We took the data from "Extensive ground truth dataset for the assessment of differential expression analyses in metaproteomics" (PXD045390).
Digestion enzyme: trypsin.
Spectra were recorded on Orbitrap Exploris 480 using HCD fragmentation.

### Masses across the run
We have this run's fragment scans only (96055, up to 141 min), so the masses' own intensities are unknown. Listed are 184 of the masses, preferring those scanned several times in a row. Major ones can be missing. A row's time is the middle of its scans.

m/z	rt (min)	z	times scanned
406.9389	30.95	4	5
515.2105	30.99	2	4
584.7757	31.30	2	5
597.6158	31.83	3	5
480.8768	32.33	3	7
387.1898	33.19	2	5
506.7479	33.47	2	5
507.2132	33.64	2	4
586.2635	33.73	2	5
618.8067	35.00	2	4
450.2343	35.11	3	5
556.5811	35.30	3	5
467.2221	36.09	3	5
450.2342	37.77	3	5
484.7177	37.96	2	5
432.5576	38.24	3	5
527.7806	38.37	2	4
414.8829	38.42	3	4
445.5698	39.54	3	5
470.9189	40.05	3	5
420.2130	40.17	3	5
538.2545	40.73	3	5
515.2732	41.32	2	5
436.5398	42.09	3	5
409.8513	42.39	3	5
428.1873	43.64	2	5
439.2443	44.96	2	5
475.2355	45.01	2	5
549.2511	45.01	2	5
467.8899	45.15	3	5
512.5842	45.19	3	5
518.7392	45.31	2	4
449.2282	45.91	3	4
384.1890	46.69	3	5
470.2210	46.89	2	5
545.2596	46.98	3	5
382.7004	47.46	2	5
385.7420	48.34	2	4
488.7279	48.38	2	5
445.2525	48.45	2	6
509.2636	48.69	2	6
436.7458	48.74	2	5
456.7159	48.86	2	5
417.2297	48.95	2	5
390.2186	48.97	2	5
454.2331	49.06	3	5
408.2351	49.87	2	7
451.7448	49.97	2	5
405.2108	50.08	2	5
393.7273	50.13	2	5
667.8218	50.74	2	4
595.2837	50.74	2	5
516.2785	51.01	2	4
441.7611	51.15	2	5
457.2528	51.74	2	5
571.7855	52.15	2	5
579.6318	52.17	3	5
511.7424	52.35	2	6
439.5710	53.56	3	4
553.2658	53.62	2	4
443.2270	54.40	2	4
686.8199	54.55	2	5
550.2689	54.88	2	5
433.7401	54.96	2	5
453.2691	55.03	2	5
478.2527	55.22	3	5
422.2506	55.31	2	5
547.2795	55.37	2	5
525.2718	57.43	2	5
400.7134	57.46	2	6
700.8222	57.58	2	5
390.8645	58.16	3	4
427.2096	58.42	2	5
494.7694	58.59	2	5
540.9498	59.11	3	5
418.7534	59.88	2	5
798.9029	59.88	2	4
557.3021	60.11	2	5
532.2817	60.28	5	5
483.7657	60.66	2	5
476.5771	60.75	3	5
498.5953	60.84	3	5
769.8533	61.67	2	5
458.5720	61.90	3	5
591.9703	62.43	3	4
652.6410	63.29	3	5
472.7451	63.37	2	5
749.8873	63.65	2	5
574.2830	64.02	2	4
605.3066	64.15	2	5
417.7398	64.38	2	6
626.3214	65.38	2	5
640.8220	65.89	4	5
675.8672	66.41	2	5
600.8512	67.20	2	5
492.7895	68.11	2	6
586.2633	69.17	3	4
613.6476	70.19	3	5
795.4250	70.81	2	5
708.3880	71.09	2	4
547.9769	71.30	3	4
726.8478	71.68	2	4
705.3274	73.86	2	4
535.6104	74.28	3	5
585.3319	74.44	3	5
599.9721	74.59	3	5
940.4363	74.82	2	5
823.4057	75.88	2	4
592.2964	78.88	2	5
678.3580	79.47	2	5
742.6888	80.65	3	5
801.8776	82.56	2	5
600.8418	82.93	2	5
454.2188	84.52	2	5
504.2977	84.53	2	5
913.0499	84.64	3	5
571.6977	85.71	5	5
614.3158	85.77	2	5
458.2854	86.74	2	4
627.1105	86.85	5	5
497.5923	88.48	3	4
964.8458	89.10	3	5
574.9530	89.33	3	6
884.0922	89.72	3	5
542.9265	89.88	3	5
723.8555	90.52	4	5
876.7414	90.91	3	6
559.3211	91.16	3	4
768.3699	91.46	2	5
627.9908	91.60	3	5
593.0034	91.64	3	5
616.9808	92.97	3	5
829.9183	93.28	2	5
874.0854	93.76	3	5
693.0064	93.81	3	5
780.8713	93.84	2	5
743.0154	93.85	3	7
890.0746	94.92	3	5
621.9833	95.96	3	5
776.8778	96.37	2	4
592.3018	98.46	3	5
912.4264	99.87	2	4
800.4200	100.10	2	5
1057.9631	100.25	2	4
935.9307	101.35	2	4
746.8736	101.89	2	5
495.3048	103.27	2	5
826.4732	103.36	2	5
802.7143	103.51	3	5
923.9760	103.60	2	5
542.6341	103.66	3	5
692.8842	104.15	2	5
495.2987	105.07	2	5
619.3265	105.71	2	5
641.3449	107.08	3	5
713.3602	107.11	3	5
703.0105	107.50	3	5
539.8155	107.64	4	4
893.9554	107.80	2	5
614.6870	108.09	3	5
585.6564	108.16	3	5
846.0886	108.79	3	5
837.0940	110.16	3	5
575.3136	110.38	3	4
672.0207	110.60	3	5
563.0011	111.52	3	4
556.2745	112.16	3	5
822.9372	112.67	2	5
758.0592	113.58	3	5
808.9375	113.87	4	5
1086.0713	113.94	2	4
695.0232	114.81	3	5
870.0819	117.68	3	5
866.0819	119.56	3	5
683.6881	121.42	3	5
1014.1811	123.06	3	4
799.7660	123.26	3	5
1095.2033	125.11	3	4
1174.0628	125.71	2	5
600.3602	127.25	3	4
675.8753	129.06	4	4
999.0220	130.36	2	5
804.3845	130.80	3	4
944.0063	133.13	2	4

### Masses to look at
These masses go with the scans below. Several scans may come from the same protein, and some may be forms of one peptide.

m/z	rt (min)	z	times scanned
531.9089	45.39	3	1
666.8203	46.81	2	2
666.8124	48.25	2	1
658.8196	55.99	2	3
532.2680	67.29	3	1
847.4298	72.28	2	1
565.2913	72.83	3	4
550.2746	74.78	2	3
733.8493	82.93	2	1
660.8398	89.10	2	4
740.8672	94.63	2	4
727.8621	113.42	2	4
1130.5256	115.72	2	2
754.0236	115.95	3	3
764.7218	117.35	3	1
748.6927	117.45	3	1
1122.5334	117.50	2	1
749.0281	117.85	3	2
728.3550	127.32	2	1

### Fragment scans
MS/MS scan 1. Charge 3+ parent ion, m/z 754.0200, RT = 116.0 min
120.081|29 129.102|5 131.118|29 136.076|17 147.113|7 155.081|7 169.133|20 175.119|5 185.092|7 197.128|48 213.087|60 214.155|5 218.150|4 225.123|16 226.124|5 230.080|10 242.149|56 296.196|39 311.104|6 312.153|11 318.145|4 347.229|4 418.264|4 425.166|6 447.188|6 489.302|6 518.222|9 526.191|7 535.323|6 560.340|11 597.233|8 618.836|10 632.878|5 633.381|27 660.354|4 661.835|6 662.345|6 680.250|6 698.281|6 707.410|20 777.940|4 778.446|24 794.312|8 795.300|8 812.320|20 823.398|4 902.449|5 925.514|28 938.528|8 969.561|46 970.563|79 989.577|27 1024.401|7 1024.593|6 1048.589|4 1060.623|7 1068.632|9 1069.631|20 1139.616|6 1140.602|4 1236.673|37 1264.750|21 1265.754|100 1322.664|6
Assignment: YM(ox)SGAATNPDPDVFAFAAATVK
Conf.: 99%
From: Xylose isomerase (xylA, Q1MBL8, Rhizobium johnstonii)
Annotated peaks: 1236.673 y12; 120.081 immonium F; 925.514 y9; 778.446 y8; 707.410 y7; 812.320 b8; 136.076 immonium Y; 312.153 int PDV; 560.340 y6; 618.836 y12^2; 597.233 b6; 794.312 b8-H2O; 795.300 b8-NH3; 147.113 y1; 1024.401 b10; 526.191 b5; 489.302 y5; 1139.616 y11; 698.281 b7; 425.166 int PDPD; 311.104 b2; 1024.593 y10; 129.102 y1-H2O; 418.264 y4; 347.229 y3
Probable co-eluting peptide: LQPVVPVLIVDDAK (2+, m/z 753.45): 218.150 y2; 242.149 b2; 660.354 y6; 969.561 y9; 1068.632 y10; 1264.750 y12

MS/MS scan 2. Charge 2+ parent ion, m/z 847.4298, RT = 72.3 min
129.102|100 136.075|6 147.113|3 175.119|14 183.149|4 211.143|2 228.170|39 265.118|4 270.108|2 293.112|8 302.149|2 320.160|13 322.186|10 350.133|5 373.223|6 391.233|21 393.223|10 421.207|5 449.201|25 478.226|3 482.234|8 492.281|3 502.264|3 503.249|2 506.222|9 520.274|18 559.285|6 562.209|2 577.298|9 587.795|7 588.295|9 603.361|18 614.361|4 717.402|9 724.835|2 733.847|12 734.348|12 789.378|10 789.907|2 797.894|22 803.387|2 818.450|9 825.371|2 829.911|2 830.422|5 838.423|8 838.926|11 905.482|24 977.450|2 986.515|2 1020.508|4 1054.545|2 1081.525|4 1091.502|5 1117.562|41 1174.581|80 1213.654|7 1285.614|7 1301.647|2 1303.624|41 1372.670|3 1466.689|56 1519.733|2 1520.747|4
Assignment: VKYEGPDSTNPLAFR
Conf.: 99%
From: Xylose isomerase (xylA, Q1MBL8, Rhizobium johnstonii)
Annotated peaks: 1174.581 y11; 1466.689 y13; 1303.624 y12; 1117.562 y10; 228.170 b2; 905.482 y8; 797.894 y14^2; 391.233 b3; 520.274 b4; 603.361 y5; 175.119 y1; 734.348 y13^2 13C; 733.847 y13^2; 838.926 prec-H2O^2 13C; 789.378 b7; 322.186 y2; 393.223 y3; 577.298 b5; 588.295 y11^2 13C; 818.450 y7; 717.402 y6; 838.423 prec-H2O^2; 293.112 int YE; 587.795 y11^2; 1285.614 y12-H2O; 136.075 immonium Y; 373.223 b3-H2O; 559.285 y10^2; 421.207 int KYE; 1091.502 b10; 350.133 int YEG; 265.118 int YE-CO; 1020.508 y9; 1520.747 b14 13C; 1372.670 b13; 502.264 b4-H2O; 492.281 a4; 478.226 int KYEG; 1519.733 b14; 724.835 y13-H2O^2; 503.249 b4-NH3; 211.143 b2-NH3; 977.450 b9; 270.108 int GPD

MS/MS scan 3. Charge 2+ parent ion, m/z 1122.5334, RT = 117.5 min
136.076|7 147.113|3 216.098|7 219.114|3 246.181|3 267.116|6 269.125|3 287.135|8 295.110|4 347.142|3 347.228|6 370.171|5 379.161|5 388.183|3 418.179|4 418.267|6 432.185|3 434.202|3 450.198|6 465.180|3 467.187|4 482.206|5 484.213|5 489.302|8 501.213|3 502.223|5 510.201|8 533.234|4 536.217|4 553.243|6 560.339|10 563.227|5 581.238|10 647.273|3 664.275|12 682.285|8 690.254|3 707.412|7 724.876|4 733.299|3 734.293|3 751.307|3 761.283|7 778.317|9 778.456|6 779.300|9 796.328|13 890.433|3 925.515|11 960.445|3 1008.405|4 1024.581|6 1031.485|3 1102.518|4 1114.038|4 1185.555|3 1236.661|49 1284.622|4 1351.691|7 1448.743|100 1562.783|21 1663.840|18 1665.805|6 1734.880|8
Compared with scan 1, this peptide measures about 15.99 Da lighter. Shared peaks include that scan's y3, y4, y5, y6, y7, y9, y10 and y12. Moved by the same mass: that scan's b2 to 295.110, b5 to 510.201, b6 to 581.238, b7 to 682.285, b8 to 796.328.
Assignment: YMSGAATNPDPDVFAFAAATVK
Conf.: 99%
From: Xylose isomerase (xylA, Q1MBL8, Rhizobium johnstonii)
Annotated peaks: 1448.743 y14; 1236.661 y12; 1562.783 y15; 1663.840 y16; 796.328 b8; 664.275 b7-H2O; 925.515 y9; 560.339 y6; 581.238 b6; 779.300 b8-NH3; 778.317 b8-H2O; 287.135 int ATN; 489.302 y5; 1734.880 y17; 682.285 b7; 510.201 b5; 136.076 immonium Y; 216.098 int TN; 707.412 y7; 1351.691 y13; 267.116 a2; 418.267 y4; 553.243 a6; 1024.581 y10; 347.228 y3; 482.206 a5; 563.227 b6-H2O; 724.876 y14^2; 1008.405 b10; 295.110 b2; 246.181 y2; 269.125 int ATN-H2O; 219.114 int FA; 147.113 y1

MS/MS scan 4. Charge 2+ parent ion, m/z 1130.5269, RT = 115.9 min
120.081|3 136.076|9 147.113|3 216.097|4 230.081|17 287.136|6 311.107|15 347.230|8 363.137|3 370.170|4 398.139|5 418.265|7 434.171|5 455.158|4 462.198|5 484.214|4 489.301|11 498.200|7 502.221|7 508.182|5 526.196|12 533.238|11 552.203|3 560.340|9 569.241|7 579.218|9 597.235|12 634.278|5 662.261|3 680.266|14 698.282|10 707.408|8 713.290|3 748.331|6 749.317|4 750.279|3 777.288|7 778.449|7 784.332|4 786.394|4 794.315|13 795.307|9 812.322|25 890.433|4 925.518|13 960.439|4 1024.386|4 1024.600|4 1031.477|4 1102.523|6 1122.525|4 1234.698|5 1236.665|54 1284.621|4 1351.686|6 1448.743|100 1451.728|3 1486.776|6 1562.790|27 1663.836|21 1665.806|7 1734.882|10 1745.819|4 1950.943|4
Same neutral mass as scan 1, at another charge and at about the same time. Shared peaks include scan 1's y4, y5, y6, y7, y8, y9, y10 and y12.
Assignment: YM(ox)SGAATNPDPDVFAFAAATVK
Conf.: 99%
From: Xylose isomerase (xylA, Q1MBL8, Rhizobium johnstonii)
Annotated peaks: 1448.743 y14; 1236.665 y12; 1562.790 y15; 812.322 b8; 1663.836 y16; 311.107 b2; 680.266 b7-H2O; 925.518 y9; 794.315 b8-H2O; 597.235 b6; 526.196 b5; 489.301 y5; 533.238 b6-CH4SO; 698.282 b7; 1734.882 y17; 560.340 y6; 579.218 b6-H2O; 795.307 b8-NH3; 136.076 immonium Y; 347.230 y3; 707.408 y7; 418.265 y4; 498.200 a5; 778.449 y8; 569.241 a6; 287.136 int ATN; 1351.686 y13; 748.331 b8-CH4SO; 462.198 b5-CH4SO; 398.139 b3; 508.182 b5-H2O; 216.097 int TN; 1024.600 y10; 455.158 b4; 784.332 a8; 147.113 y1; 120.081 immonium F

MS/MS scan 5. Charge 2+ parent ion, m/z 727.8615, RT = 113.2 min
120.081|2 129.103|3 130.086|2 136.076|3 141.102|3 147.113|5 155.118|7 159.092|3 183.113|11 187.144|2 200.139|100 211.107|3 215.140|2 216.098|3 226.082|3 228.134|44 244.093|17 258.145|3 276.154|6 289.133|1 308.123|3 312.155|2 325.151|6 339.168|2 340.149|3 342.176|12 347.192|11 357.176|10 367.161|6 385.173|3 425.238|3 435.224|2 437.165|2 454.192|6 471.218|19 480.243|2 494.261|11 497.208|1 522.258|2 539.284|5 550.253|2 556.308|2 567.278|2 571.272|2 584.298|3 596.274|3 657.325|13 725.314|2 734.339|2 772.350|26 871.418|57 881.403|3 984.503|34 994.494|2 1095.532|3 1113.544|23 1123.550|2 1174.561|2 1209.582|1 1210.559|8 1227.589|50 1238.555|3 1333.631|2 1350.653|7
Assignment: NLNEIVDYFAEK
Conf.: 99%
From: Xylose isomerase (xylA, Q1MBL8, Rhizobium johnstonii)
Annotated peaks: 200.139 a2; 871.418 y7; 1227.589 y10; 228.134 b2; 984.503 y8; 772.350 y6; 1113.544 y9; 471.218 b4; 244.093 int NE; 657.325 y5; 342.176 b3; 494.261 y4; 347.192 y3; 357.176 int LNE; 1210.559 y10-NH3; 325.151 b3-NH3; 454.192 b4-NH3; 276.154 y2; 147.113 y1; 129.103 y1-H2O; 211.107 b2-NH3; 1095.532 y9-H2O; 216.098 int NE-CO; 584.298 b5; 258.145 y2-H2O; 226.082 int NE-H2O; 136.076 immonium Y; 567.278 b5-NH3; 120.081 immonium F; 339.168 int LNE-H2O; 130.086 y1-NH3; 556.308 a5; 1209.582 y10-H2O

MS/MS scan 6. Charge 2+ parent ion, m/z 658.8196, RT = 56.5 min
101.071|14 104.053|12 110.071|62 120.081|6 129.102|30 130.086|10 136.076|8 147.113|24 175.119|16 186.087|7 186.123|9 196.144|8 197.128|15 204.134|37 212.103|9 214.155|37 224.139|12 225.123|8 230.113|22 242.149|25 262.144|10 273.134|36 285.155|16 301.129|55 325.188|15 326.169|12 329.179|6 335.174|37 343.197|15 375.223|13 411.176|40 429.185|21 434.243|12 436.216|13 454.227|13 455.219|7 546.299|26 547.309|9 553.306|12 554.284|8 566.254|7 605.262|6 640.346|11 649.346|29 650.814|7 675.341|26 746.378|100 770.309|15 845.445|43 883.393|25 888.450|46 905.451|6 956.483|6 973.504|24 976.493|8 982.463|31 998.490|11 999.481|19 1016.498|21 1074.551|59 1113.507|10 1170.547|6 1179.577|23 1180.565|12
Assignment: HYQPDEIVMGK
Conf.: 99%
From: Xylose isomerase (xylA, Q1MBL8, Rhizobium johnstonii)
Annotated peaks: 110.071 immonium H; 301.129 b2; 888.450 y8; 411.176 b3-H2O; 335.174 y3; 204.134 y2; 273.134 a2; 982.463 b8; 129.102 y1-H2O; 883.393 b7; 147.113 y1; 1179.577 y10; 1016.498 y9; 429.185 b3; 999.481 y9-NH3; 770.309 b6; 101.071 immonium Q; 436.216 y8-NH3^2; 434.243 y4; 104.053 immonium M; 998.490 y9-H2O; 1113.507 b9; 130.086 y1-NH3; 186.123 y2-H2O; 136.076 immonium Y; 554.284 int PDEIV
Probable co-eluting peptide: QLTQVAEGNLSR (2+, m/z 658.35): 175.119 y1; 242.149 b2; 343.197 b3; 546.299 y5; 675.341 y6; 746.378 y7; 845.445 y8; 973.504 y9; 1074.551 y10

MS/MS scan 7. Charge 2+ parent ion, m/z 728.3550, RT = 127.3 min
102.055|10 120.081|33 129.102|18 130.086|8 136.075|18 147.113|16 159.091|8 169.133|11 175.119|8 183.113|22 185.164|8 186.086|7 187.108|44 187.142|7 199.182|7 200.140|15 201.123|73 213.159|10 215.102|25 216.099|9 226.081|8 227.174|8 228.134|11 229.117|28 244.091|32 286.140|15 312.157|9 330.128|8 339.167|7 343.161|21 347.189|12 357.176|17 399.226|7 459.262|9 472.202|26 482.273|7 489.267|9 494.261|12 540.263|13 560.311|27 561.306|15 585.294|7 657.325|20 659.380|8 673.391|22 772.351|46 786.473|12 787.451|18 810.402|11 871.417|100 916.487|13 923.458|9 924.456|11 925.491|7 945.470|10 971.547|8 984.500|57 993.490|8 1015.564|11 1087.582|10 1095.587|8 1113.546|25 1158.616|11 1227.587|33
Against scan 5, the neutral mass is about 0.99 Da heavier. Shared peaks include scan 5's y3, y4, y5, y6, y7, y8, y9 and y10. Shifted by that mass: that scan's b2 to 229.117, b3 to 343.161, b4 to 472.202.
Assignment: N(deam)LNEIVDYFAEK
Conf.: 98%
From: Xylose isomerase (xylA, Q1MBL8, Rhizobium johnstonii)
Annotated peaks: 871.417 y7; 201.123 a2; 984.500 y8; 772.351 y6; 187.108 int VD-CO; 120.081 immonium F; 1227.587 y10; 244.091 int NE; 229.117 b2; 472.202 b4; 1113.546 y9; 215.102 int VD; 343.161 b3; 657.325 y5; 136.075 immonium Y; 129.102 y1-H2O; 357.176 int LNE; 147.113 y1; 200.140 int LN-CO; 494.261 y4; 347.189 y3; 228.134 int LN; 213.159 int IV; 102.055 immonium E; 216.099 int NE-CO; 130.086 y1-NH3; 185.164 int IV-CO; 226.081 int NE-H2O; 339.167 int LNE-H2O

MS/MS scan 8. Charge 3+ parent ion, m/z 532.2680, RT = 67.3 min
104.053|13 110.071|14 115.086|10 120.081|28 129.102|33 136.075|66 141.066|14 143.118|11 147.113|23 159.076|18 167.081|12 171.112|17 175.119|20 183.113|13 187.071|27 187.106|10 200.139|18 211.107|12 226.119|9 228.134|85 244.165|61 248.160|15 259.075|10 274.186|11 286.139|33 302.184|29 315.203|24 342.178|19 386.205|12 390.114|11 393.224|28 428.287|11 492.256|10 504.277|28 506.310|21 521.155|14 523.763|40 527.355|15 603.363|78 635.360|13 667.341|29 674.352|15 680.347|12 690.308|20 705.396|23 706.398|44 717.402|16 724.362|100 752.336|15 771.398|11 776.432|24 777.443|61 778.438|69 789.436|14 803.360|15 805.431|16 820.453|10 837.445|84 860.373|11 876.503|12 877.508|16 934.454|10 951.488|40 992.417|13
Against scan 2, the neutral mass is about 99.06 Da lighter. Recurring here: scan 2's y1, y3, y5 and y6. Moved by the same mass: scan 2's b7 to 690.308 (b6 here).
Assignment: KYEGPDSTNPLAFR
Conf.: 99%
From: Xylose isomerase (xylA, Q1MBL8, Rhizobium johnstonii)
Annotated peaks: 603.363 y5; 136.075 immonium Y; 302.184 y5^2; 393.224 y3; 120.081 immonium F; 506.310 y4; 175.119 y1; 690.308 b6; 717.402 y6; 211.107 b3^2; 860.373 b8-H2O

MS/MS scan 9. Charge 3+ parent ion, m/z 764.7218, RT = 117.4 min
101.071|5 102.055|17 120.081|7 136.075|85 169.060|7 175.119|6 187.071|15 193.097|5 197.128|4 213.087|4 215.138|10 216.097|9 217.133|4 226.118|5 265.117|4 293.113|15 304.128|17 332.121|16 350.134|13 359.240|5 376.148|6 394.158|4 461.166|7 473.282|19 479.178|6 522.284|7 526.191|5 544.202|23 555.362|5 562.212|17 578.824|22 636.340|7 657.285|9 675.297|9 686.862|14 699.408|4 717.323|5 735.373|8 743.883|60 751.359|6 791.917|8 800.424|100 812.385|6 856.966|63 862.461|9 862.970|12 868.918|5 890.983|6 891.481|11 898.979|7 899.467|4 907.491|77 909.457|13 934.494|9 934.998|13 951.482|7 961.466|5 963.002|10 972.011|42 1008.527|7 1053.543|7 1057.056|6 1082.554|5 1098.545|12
Assignment: EGYETLLNTDIGRELDQLGR
Conf.: 99%
From: Xylose isomerase (xylA, Q1MBL8, Rhizobium johnstonii)
Annotated peaks: 800.424 y14^2; 136.075 immonium Y; 907.491 y16^2; 856.966 y15^2; 743.883 y13^2; 972.011 y17^2; 578.824 y10^2; 473.282 y4; 562.212 b5-H2O; 102.055 a1; 332.121 b3-H2O; 293.113 int YE; 187.071 b2; 686.862 y12^2; 350.134 b3; 963.002 y17-H2O^2; 215.138 int TL; 675.297 b6-H2O; 216.097 int NT; 735.373 y13-NH3^2; 791.917 y14-NH3^2; 1053.543 y18^2; 169.060 b2-H2O; 461.166 b4-H2O; 522.284 y9^2; 898.979 y16-NH3^2; 636.340 y11^2; 175.119 y1; 479.178 b4; 376.148 int YET-H2O; 101.071 immonium Q; 265.117 int YE-CO; 197.128 int TL-H2O; 394.158 int YET

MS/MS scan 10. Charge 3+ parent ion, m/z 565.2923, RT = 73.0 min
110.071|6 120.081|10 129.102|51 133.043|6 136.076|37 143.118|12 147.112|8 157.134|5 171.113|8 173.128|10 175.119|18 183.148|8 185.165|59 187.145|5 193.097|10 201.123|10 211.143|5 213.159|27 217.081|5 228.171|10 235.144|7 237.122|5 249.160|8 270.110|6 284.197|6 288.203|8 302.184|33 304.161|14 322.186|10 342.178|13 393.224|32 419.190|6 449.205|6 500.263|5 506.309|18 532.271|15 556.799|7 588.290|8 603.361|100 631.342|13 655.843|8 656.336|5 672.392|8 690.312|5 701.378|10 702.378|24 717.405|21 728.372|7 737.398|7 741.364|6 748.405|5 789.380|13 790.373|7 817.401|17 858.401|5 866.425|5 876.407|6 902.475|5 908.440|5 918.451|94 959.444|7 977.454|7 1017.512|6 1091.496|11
The same neutral mass as scan 2, at another charge. Recurring here: that scan's b7, b9, b10, y1, y2, y3, y5 and y6.
Assignment: VKYEGPDSTNPLAFR
Conf.: 98%
From: Xylose isomerase (xylA, Q1MBL8, Rhizobium johnstonii)
Annotated peaks: 603.361 y5; 136.076 immonium Y; 302.184 y5^2; 393.224 y3; 717.405 y6; 506.309 y4; 175.119 y1; 789.380 b7; 1091.496 b10; 228.171 b2; 322.186 y2; 120.081 immonium F; 959.444 b9-H2O; 977.454 b9; 270.110 int GPD; 876.407 b8; 656.336 b6-H2O; 211.143 b2-NH3; 858.401 b8-H2O
Probable co-eluting peptide: LVTDAVLDER (2+, m/z 565.81): 213.159 b2; 304.161 y2; 419.190 y3; 532.271 y4; 631.342 y5; 702.378 y6; 817.401 y7; 918.451 y8

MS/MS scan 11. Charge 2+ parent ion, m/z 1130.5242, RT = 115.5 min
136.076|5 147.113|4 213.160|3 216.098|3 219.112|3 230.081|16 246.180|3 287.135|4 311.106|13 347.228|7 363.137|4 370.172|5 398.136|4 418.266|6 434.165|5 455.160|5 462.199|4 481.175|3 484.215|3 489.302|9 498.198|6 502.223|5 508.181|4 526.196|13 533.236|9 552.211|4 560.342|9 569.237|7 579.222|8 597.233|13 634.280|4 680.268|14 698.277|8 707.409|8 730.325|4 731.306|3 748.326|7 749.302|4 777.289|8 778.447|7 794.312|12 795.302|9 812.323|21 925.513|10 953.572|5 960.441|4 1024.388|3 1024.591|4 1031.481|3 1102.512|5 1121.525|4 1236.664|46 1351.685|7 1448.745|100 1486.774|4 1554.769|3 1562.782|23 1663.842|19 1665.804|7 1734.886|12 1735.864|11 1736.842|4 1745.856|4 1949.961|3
Same neutral mass as scan 1, at another charge and at about the same time. Shared peaks include that scan's y4, y5, y6, y7, y8, y9, y10 and y12.
Assignment: YM(ox)SGAATNPDPDVFAFAAATVK
Conf.: 90%
From: Xylose isomerase (xylA, Q1MBL8, Rhizobium johnstonii)
Annotated peaks: 1448.745 y14; 1236.664 y12; 1562.782 y15; 812.323 b8; 1663.842 y16; 680.268 b7-H2O; 526.196 b5; 597.233 b6; 311.106 b2; 794.312 b8-H2O; 1734.886 y17; 925.513 y9; 560.342 y6; 795.302 b8-NH3; 533.236 b6-CH4SO; 489.302 y5; 707.409 y7; 698.277 b7; 579.222 b6-H2O; 778.447 y8; 347.228 y3; 748.326 b8-CH4SO; 569.237 a6; 1351.685 y13; 418.266 y4; 498.198 a5; 136.076 immonium Y; 455.160 b4; 1024.591 y10; 287.135 int ATN; 398.136 b3; 634.280 b7-CH4SO; 147.113 y1; 508.181 b5-H2O; 462.199 b5-CH4SO; 1121.525 prec-H2O^2; 246.180 y2; 216.098 int TN; 219.112 int FA; 1949.961 y20

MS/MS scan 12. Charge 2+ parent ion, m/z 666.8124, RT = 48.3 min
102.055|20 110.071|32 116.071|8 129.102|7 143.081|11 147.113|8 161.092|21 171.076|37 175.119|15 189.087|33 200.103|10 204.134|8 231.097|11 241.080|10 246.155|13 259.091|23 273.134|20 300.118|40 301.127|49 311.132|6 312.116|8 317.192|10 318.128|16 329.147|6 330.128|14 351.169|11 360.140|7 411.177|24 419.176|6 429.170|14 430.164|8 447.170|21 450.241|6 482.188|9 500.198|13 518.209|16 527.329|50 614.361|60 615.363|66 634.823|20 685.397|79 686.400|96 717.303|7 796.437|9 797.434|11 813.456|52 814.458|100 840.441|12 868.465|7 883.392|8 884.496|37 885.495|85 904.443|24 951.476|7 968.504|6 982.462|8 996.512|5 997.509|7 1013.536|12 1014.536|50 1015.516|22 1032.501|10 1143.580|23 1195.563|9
Compared with scan 6, the neutral mass is about 15.99 Da heavier. Shared peaks include that scan's b2, b7, b8, y1 and y2. Moved by the same mass: that scan's y3 to 351.169, y8 to 904.443, y9 to 1032.501, y10 to 1195.563.
Assignment: HYQPDEIVM(ox)GK
Conf.: 90%
From: Xylose isomerase (xylA, Q1MBL8, Rhizobium johnstonii)
Annotated peaks: 301.127 b2; 110.071 immonium H; 904.443 y8; 411.177 b3-H2O; 273.134 a2; 102.055 immonium E; 840.441 y8-CH4SO; 351.169 y3; 1032.501 y9; 1195.563 y10; 204.134 y2; 883.392 b7; 147.113 y1; 982.462 b8; 129.102 y1-H2O; 450.241 y4; 968.504 y9-CH4SO
Probable co-eluting peptide: STEEAQASPLAAR (2+, m/z 665.83): 175.119 y1; 189.087 b2; 246.155 y2; 317.192 y3; 318.128 b3; 447.170 b4; 518.209 b5; 527.329 y5; 614.361 y6; 685.397 y7; 717.303 b7; 813.456 y8; 884.496 y9; 1013.536 y10

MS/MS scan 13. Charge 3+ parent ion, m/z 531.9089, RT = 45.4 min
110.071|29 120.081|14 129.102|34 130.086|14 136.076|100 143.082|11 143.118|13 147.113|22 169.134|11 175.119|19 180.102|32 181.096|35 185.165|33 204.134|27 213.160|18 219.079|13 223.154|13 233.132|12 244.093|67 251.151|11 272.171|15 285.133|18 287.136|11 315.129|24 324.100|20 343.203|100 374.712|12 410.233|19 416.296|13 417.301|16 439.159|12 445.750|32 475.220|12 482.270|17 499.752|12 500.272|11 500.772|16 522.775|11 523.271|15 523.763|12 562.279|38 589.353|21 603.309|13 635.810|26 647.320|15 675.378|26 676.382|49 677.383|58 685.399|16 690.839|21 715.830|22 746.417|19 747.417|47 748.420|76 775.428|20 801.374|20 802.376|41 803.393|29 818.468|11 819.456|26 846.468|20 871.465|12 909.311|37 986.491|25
Assignment: YC(cam)FHDADVRPEGK
Conf.: 99%
From: Xylose isomerase (xylA, Q1MBL8, Rhizobium johnstonii)
Annotated peaks: 343.203 y6^2; 136.076 immonium Y; 562.279 y10^2; 129.102 y1-H2O; 110.071 immonium H; 204.134 y2; 635.810 y11^2; 986.491 y9; 147.113 y1; 715.830 y12^2; 324.100 b2; 482.270 int VRPE; 685.399 y6; 130.086 y1-NH3; 120.081 immonium F; 439.159 int HDAD; 871.465 y8

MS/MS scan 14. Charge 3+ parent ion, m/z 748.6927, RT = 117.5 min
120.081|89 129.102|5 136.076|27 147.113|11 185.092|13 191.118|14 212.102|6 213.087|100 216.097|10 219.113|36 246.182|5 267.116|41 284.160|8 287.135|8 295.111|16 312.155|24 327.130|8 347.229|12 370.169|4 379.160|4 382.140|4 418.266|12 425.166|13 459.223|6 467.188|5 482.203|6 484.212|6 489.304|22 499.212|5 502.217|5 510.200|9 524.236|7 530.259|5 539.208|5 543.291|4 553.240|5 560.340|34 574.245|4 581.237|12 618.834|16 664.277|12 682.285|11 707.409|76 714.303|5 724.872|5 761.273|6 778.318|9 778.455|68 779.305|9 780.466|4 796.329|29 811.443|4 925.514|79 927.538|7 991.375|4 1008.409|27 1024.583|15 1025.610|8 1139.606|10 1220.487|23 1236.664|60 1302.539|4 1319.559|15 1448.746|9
Same neutral mass as scan 3, in a different charge state and at about the same time. Recurring here: that scan's y5, y6, y7, y9, y10, y12, y14 and y14^2.
Assignment: YMSGAATNPDPDVFAFAAATVK
Conf.: 99%
From: Xylose isomerase (xylA, Q1MBL8, Rhizobium johnstonii)
Annotated peaks: 213.087 int PD; 120.081 immonium F; 925.514 y9; 707.409 y7; 1236.664 y12; 267.116 a2; 219.113 int FA; 560.340 y6; 796.329 b8; 1008.409 b10; 136.076 immonium Y; 312.155 int PDV; 1220.487 b12; 489.304 y5; 618.834 y12^2; 295.111 b2; 1024.583 y10; 1319.559 b13; 191.118 int FA-CO; 185.092 int PD-CO; 425.166 int PDPD; 664.277 b7-H2O; 418.266 y4; 347.229 y3; 581.237 b6; 147.113 y1; 682.285 b7; 216.097 int TN; 1139.606 y11; 1448.746 y14; 779.305 b8-NH3; 778.318 b8-H2O; 510.200 b5; 287.135 int ATN; 327.130 int NPD; 524.236 int PDPDV; 459.223 int PDVF; 212.102 int NP; 246.182 y2; 530.259 int PDVFA; 129.102 y1-H2O; 553.240 a6; 724.872 y14^2; 382.140 b3; 1302.539 b13-NH3; 991.375 b10-NH3

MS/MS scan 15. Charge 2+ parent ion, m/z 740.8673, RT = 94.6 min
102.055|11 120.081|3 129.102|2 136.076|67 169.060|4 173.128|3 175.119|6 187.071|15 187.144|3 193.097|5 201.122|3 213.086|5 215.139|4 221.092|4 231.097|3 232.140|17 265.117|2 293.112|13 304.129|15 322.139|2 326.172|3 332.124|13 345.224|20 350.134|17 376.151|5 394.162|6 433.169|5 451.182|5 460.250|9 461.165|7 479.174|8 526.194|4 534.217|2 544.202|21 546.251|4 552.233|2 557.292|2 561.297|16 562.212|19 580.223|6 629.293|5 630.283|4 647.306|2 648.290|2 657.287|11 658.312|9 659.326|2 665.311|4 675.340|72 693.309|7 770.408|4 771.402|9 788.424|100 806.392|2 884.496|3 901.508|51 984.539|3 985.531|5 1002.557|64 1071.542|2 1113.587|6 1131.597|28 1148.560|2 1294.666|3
Compared with scan 9, the neutral mass is about 811.42 Da lighter. Shared peaks include scan 9's b2, b3, b4 and y1.
Assignment: EGYETLLNTDIGR
Conf.: 99%
From: Xylose isomerase (xylA, Q1MBL8, Rhizobium johnstonii)
Annotated peaks: 788.424 y7; 675.340 y6; 136.076 immonium Y; 1002.557 y9; 901.508 y8; 1131.597 y10; 345.224 y3; 562.212 b5-H2O; 232.140 y2; 350.134 b3; 561.297 y5; 187.071 b2; 332.124 b3-H2O; 293.112 int YE; 102.055 a1; 658.312 y6-NH3; 460.250 y4; 771.402 y7-NH3; 479.174 b4; 461.165 b4-H2O; 693.309 b6; 175.119 y1; 1113.587 y10-H2O; 580.223 b5; 394.162 int YET; 376.151 int YET-H2O; 451.182 a4; 213.086 int ET-H2O; 985.531 y9-NH3; 193.097 int GY-CO; 221.092 int GY; 215.139 int TL; 665.311 a6; 770.408 y7-H2O; 169.060 b2-H2O; 984.539 y9-H2O; 231.097 int ET; 187.144 int TL-CO; 1294.666 y11; 322.139 a3; 265.117 int YE-CO; 806.392 b7; 557.292 y10-H2O^2

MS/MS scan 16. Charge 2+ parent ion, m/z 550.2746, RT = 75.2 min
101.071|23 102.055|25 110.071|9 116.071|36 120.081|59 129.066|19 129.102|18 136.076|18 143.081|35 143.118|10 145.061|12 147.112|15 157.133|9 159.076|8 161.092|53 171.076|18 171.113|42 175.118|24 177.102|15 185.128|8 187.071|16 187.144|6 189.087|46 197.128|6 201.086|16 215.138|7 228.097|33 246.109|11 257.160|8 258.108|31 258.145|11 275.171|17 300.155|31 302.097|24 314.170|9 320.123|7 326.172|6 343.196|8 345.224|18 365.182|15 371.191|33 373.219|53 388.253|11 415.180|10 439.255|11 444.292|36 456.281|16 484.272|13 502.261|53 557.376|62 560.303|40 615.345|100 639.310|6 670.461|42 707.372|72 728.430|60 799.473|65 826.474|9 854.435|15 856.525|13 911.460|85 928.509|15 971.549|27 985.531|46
Assignment: STGFFGDIQK
Conf.: 99%
From: Xylose isomerase (xylA, Q1MBL8, Rhizobium johnstonii)
Annotated peaks: 911.460 y8; 707.372 y6; 120.081 immonium F; 161.092 a2; 189.087 b2; 560.303 y5; 228.097 b3-H2O; 101.071 immonium Q; 129.102 y1-H2O; 171.076 b2-H2O; 275.171 y2; 147.112 y1; 854.435 y7; 388.253 y3; 258.145 y2-NH3; 246.109 b3; 257.160 y2-H2O; 320.123 int FGD
Probable co-eluting peptide: LGEALLEPTR (2+, m/z 549.81): 171.113 b2; 175.118 y1; 300.155 b3; 371.191 b4; 373.219 y3; 502.261 y4; 615.345 y5; 728.430 y6; 928.509 y8; 985.531 y9

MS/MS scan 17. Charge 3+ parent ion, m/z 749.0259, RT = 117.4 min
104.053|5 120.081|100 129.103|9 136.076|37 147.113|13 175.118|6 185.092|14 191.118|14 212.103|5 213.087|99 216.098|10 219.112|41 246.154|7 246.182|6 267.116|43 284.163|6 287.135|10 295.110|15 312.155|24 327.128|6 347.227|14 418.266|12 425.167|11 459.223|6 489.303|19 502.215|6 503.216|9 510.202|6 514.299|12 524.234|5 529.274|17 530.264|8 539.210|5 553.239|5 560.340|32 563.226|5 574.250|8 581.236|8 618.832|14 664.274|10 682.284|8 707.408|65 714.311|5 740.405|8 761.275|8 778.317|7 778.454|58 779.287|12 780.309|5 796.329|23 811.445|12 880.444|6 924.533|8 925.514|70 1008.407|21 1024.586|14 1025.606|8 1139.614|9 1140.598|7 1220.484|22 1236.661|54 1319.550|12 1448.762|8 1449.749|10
Assignment: YMSGAATNPDPDVFAFAAATVK via the M+1 peak
Conf.: 99%
From: Xylose isomerase (xylA, Q1MBL8, Rhizobium johnstonii)
Annotated peaks: 120.081 immonium F; 213.087 int PD; 925.514 y9; 707.408 y7; 778.454 y8; 1236.661 y12; 267.116 a2; 219.112 int FA; 136.076 immonium Y; 560.340 y6; 312.155 int PDV; 796.329 b8; 1220.484 b12; 1008.407 b10; 489.303 y5; 295.110 b2; 185.092 int PD-CO; 347.227 y3; 1024.586 y10; 618.832 y12^2; 191.118 int FA-CO; 147.113 y1; 1319.550 b13; 418.266 y4; 425.167 int PDPD; 664.274 b7-H2O; 216.098 int TN; 287.135 int ATN; 129.103 y1-H2O; 1139.614 y11; 1448.762 y14; 581.236 b6; 530.264 int PDVFA; 682.284 b7; 778.317 b8-H2O; 459.223 int PDVF; 327.128 int NPD; 510.202 b5; 246.182 y2; 212.103 int NP; 104.053 immonium M; 524.234 int PDPDV; 563.226 b6-H2O

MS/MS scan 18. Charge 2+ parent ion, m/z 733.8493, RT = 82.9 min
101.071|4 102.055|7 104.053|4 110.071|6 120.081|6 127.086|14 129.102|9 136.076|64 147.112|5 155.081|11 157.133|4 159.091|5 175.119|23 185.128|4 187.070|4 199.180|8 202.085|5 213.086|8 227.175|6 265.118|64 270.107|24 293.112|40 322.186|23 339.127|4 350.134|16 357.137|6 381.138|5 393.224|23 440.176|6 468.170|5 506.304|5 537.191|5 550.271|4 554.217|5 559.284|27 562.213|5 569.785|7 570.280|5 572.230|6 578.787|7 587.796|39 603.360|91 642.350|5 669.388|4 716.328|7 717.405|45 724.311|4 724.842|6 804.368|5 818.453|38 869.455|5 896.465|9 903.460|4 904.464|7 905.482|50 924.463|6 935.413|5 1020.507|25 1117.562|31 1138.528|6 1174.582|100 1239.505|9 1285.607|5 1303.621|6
Relative to scan 8, the neutral mass is about 128.10 Da lighter. Shared peaks include that scan's y1, y3, y4, y5 and y6. Moved by the same mass: scan 8's b6 to 562.213 (b5 here).
Assignment: YEGPDSTNPLAFR
Conf.: 99%
From: Xylose isomerase (xylA, Q1MBL8, Rhizobium johnstonii)
Annotated peaks: 1174.582 y11; 603.360 y5; 136.076 immonium Y; 265.118 a2; 905.482 y8; 717.405 y6; 293.112 b2; 587.796 y11^2; 818.453 y7; 1117.562 y10; 559.284 y10^2; 1020.507 y9; 270.107 int GPD; 393.224 y3; 322.186 y2; 175.119 y1; 350.134 b3; 127.086 int GP-CO; 155.081 int GP; 213.086 int PD; 102.055 immonium E; 578.787 y11-H2O^2; 1303.621 y12; 357.137 int GPDS; 120.081 immonium F; 724.842 prec-H2O^2; 562.213 b5; 506.304 y4; 1285.607 y12-H2O; 187.070 int EG; 185.128 int LA; 157.133 int LA-CO

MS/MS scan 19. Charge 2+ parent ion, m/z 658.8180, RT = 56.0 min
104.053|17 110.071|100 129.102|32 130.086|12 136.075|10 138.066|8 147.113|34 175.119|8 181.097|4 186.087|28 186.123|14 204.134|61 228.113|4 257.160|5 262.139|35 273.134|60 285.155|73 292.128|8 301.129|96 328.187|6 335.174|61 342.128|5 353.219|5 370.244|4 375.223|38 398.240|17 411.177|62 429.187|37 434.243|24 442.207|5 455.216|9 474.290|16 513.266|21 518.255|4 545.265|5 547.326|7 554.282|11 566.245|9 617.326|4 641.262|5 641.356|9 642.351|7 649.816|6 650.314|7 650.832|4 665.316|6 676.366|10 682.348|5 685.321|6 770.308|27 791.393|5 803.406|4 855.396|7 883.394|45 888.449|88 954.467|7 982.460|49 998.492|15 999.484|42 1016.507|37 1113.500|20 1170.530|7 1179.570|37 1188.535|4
The same precursor as scan 6 and at about the same time. Recurring here: that scan's b9, y1, y2, y3, y4, y8, y9 and y10.
Assignment: HYQPDEIVMGK
Conf.: 99%
From: Xylose isomerase (xylA, Q1MBL8, Rhizobium johnstonii)
Annotated peaks: 110.071 immonium H; 301.129 b2; 888.449 y8; 411.177 b3-H2O; 204.134 y2; 335.174 y3; 273.134 a2; 982.460 b8; 883.394 b7; 999.484 y9-NH3; 429.187 b3; 1016.507 y9; 1179.570 y10; 147.113 y1; 129.102 y1-H2O; 770.308 b6; 434.243 y4; 1113.500 b9; 104.053 immonium M; 998.492 y9-H2O; 186.123 y2-H2O; 130.086 y1-NH3; 554.282 int PDEIV; 676.366 y6; 136.075 immonium Y; 455.216 int PDEI; 292.128 int YQ; 1170.530 b10; 855.396 a7; 650.314 prec-H2O^2 13C; 954.467 a8; 547.326 y5; 649.816 prec-H2O^2; 685.321 int PDEIVM; 342.128 int PDE; 791.393 y7; 641.262 b5

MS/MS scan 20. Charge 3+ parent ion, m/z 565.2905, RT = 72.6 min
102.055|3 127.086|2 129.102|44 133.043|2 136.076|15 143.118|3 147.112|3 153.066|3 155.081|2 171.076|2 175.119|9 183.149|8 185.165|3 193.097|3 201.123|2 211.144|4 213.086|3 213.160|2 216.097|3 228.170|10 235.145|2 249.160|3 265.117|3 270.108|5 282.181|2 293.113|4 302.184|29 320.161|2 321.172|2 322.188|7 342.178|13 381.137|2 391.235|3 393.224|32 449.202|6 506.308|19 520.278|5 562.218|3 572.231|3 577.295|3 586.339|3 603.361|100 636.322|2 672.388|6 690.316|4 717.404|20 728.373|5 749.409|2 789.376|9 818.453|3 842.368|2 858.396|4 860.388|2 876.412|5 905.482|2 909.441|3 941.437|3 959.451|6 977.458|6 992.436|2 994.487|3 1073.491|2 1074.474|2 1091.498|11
The same neutral mass as scan 2, at another charge and at about the same time. Shared peaks include scan 2's b10, y1, y2, y3, y5, y6, y7 and y8.
Assignment: VKYEGPDSTNPLAFR
Conf.: 95%
From: Xylose isomerase (xylA, Q1MBL8, Rhizobium johnstonii)
Annotated peaks: 603.361 y5; 393.224 y3; 302.184 y5^2; 717.404 y6; 506.308 y4; 136.076 immonium Y; 1091.498 b10; 228.170 b2; 175.119 y1; 789.376 b7; 322.188 y2; 959.451 b9-H2O; 977.458 b9; 876.412 b8; 520.278 b4; 270.108 int GPD; 858.396 b8-H2O; 211.144 b2-NH3; 293.113 int YE; 577.295 b5; 216.097 int TN; 102.055 immonium E; 818.453 y7; 265.117 int YE-CO; 586.339 y5-NH3; 391.235 b3; 213.086 int PD; 1074.474 b10-NH3; 155.081 int GP; 127.086 int GP-CO; 1073.491 b10-H2O; 282.181 int PLA; 905.482 y8

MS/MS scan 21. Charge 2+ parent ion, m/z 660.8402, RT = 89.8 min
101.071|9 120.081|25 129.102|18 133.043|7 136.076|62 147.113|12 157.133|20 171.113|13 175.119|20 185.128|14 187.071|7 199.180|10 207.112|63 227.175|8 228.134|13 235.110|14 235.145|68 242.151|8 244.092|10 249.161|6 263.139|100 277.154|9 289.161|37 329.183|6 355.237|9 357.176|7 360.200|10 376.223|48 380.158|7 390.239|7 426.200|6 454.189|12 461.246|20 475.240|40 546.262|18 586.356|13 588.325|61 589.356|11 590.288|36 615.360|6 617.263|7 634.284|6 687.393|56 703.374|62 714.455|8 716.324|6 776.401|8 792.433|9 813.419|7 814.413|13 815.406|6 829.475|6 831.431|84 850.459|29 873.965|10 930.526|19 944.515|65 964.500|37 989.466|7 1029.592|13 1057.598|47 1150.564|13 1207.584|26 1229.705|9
Assignment: LGGENYVLWGGR
Conf.: 99%
From: Xylose isomerase (xylA, Q1MBL8, Rhizobium johnstonii)
Annotated peaks: 136.076 immonium Y; 588.325 y5; 687.393 y6; 475.240 y4; 289.161 y3; 964.500 y8; 850.459 y7; 1207.584 y11; 175.119 y1; 228.134 b3; 171.113 b2; 1150.564 y10; 454.189 b5-NH3; 244.092 int GGE; 357.176 b4; 617.263 b6-NH3; 329.183 a4; 634.284 b6; 716.324 b7-NH3
Probable co-eluting peptide: VYLLQLETGQR (2+, m/z 660.37): 263.139 b2; 360.200 y3; 376.223 b3; 461.246 y4; 590.288 y5; 703.374 y6; 831.431 y7; 944.515 y8; 1057.598 y9

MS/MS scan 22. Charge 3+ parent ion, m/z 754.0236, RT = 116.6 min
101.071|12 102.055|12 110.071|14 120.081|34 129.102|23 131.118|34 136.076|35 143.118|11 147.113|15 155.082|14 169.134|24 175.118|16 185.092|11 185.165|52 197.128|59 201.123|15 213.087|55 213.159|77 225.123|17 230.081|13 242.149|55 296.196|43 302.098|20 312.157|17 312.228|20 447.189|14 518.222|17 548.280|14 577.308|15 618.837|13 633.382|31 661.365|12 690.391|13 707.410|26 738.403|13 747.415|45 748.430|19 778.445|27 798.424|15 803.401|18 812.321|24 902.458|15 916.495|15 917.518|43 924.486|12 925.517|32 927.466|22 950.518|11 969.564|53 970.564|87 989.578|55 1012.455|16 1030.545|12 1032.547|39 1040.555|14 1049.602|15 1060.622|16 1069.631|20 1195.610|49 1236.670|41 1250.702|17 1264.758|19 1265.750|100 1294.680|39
The same neutral mass as scan 4, at another charge. The peaks in common include scan 4's b8, y1, y7, y8, y9 and y12.
Assignment: YM(ox)SGAATNPDPDVFAFAAATVK
Conf.: 90%
From: Xylose isomerase (xylA, Q1MBL8, Rhizobium johnstonii)
Annotated peaks: 1236.670 y12; 136.076 immonium Y; 120.081 immonium F; 925.517 y9; 778.445 y8; 707.410 y7; 812.321 b8; 129.102 y1-H2O; 201.123 y4-NH3^2; 147.113 y1; 618.837 y12^2
Probable co-eluting peptide: IVVYDGIGLFASPR (2+, m/z 753.91): 175.118 y1; 213.159 b2; 312.228 b3; 577.308 y5; 690.391 y6; 747.415 y7; 917.518 y9; 1032.547 y10; 1195.610 y11; 1294.680 y12

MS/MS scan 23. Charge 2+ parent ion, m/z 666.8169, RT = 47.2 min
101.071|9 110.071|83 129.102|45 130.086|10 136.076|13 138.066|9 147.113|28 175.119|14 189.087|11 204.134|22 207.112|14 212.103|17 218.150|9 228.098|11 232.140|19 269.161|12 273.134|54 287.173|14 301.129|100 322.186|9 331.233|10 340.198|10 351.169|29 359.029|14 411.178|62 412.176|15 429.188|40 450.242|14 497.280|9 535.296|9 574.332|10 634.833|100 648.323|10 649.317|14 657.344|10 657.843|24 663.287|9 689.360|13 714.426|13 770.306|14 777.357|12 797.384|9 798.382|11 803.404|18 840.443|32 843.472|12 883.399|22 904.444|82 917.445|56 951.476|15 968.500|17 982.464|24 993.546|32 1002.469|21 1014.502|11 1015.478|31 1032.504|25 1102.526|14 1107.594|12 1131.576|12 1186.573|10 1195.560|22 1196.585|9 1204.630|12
Same precursor as scan 12. Recurring here: scan 12's b8, y1, y2, y3, y4, y8, y9 and y10.
Assignment: HYQPDEIVM(ox)GK
Conf.: 99%
From: Xylose isomerase (xylA, Q1MBL8, Rhizobium johnstonii)
Annotated peaks: 301.129 b2; 110.071 immonium H; 904.444 y8; 411.178 b3-H2O; 273.134 a2; 129.102 y1-H2O; 429.188 b3; 840.443 y8-CH4SO; 1015.478 y9-NH3; 351.169 y3; 147.113 y1; 1032.504 y9; 982.464 b8; 883.399 b7; 1195.560 y10; 204.134 y2; 968.500 y9-CH4SO; 450.242 y4; 287.173 y3-CH4SO; 770.306 b6; 136.076 immonium Y; 1014.502 y9-H2O; 130.086 y1-NH3; 101.071 immonium Q
Probable co-eluting peptide: GTSGINNDLQSAR (2+, m/z 666.83): 175.119 y1; 574.332 y5; 689.360 y6; 803.404 y7; 917.445 y8

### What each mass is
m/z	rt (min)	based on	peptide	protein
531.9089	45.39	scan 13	YC(cam)FHDADVRPEGK	xylA
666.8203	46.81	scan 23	HYQPDEIVM(ox)GK	xylA
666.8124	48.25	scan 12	HYQPDEIVM(ox)GK	xylA
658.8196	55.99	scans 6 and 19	HYQPDEIVMGK	xylA
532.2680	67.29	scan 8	KYEGPDSTNPLAFR	xylA
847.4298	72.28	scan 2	VKYEGPDSTNPLAFR	xylA
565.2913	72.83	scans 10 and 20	VKYEGPDSTNPLAFR	xylA
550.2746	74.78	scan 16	STGFFGDIQK	xylA
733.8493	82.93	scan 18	YEGPDSTNPLAFR	xylA
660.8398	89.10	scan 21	LGGENYVLWGGR	xylA
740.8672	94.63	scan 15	EGYETLLNTDIGR	xylA
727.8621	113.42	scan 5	NLNEIVDYFAEK	xylA
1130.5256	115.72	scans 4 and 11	YM(ox)SGAATNPDPDVFAFAAATVK	xylA
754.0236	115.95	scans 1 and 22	YM(ox)SGAATNPDPDVFAFAAATVK	xylA
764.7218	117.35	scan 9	EGYETLLNTDIGRELDQLGR	xylA
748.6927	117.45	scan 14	YMSGAATNPDPDVFAFAAATVK	xylA
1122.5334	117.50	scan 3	YMSGAATNPDPDVFAFAAATVK	xylA
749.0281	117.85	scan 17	YMSGAATNPDPDVFAFAAATVK via the M+1 peak	xylA
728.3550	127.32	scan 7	N(deam)LNEIVDYFAEK	xylA

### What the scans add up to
- Scans 1, 2, 3, 4, 5, 6, 7, 8, 9, 10, 11, 12, 13, 14, 15, 16, 17, 18, 19, 20, 21, 22 and 23: 11 peptides of Xylose isomerase (xylA, Q1MBL8, Rhizobium johnstonii). These scans cover residues 2-37, 97-109, 117-128, 149-170 and 179-210 of its 436 residues.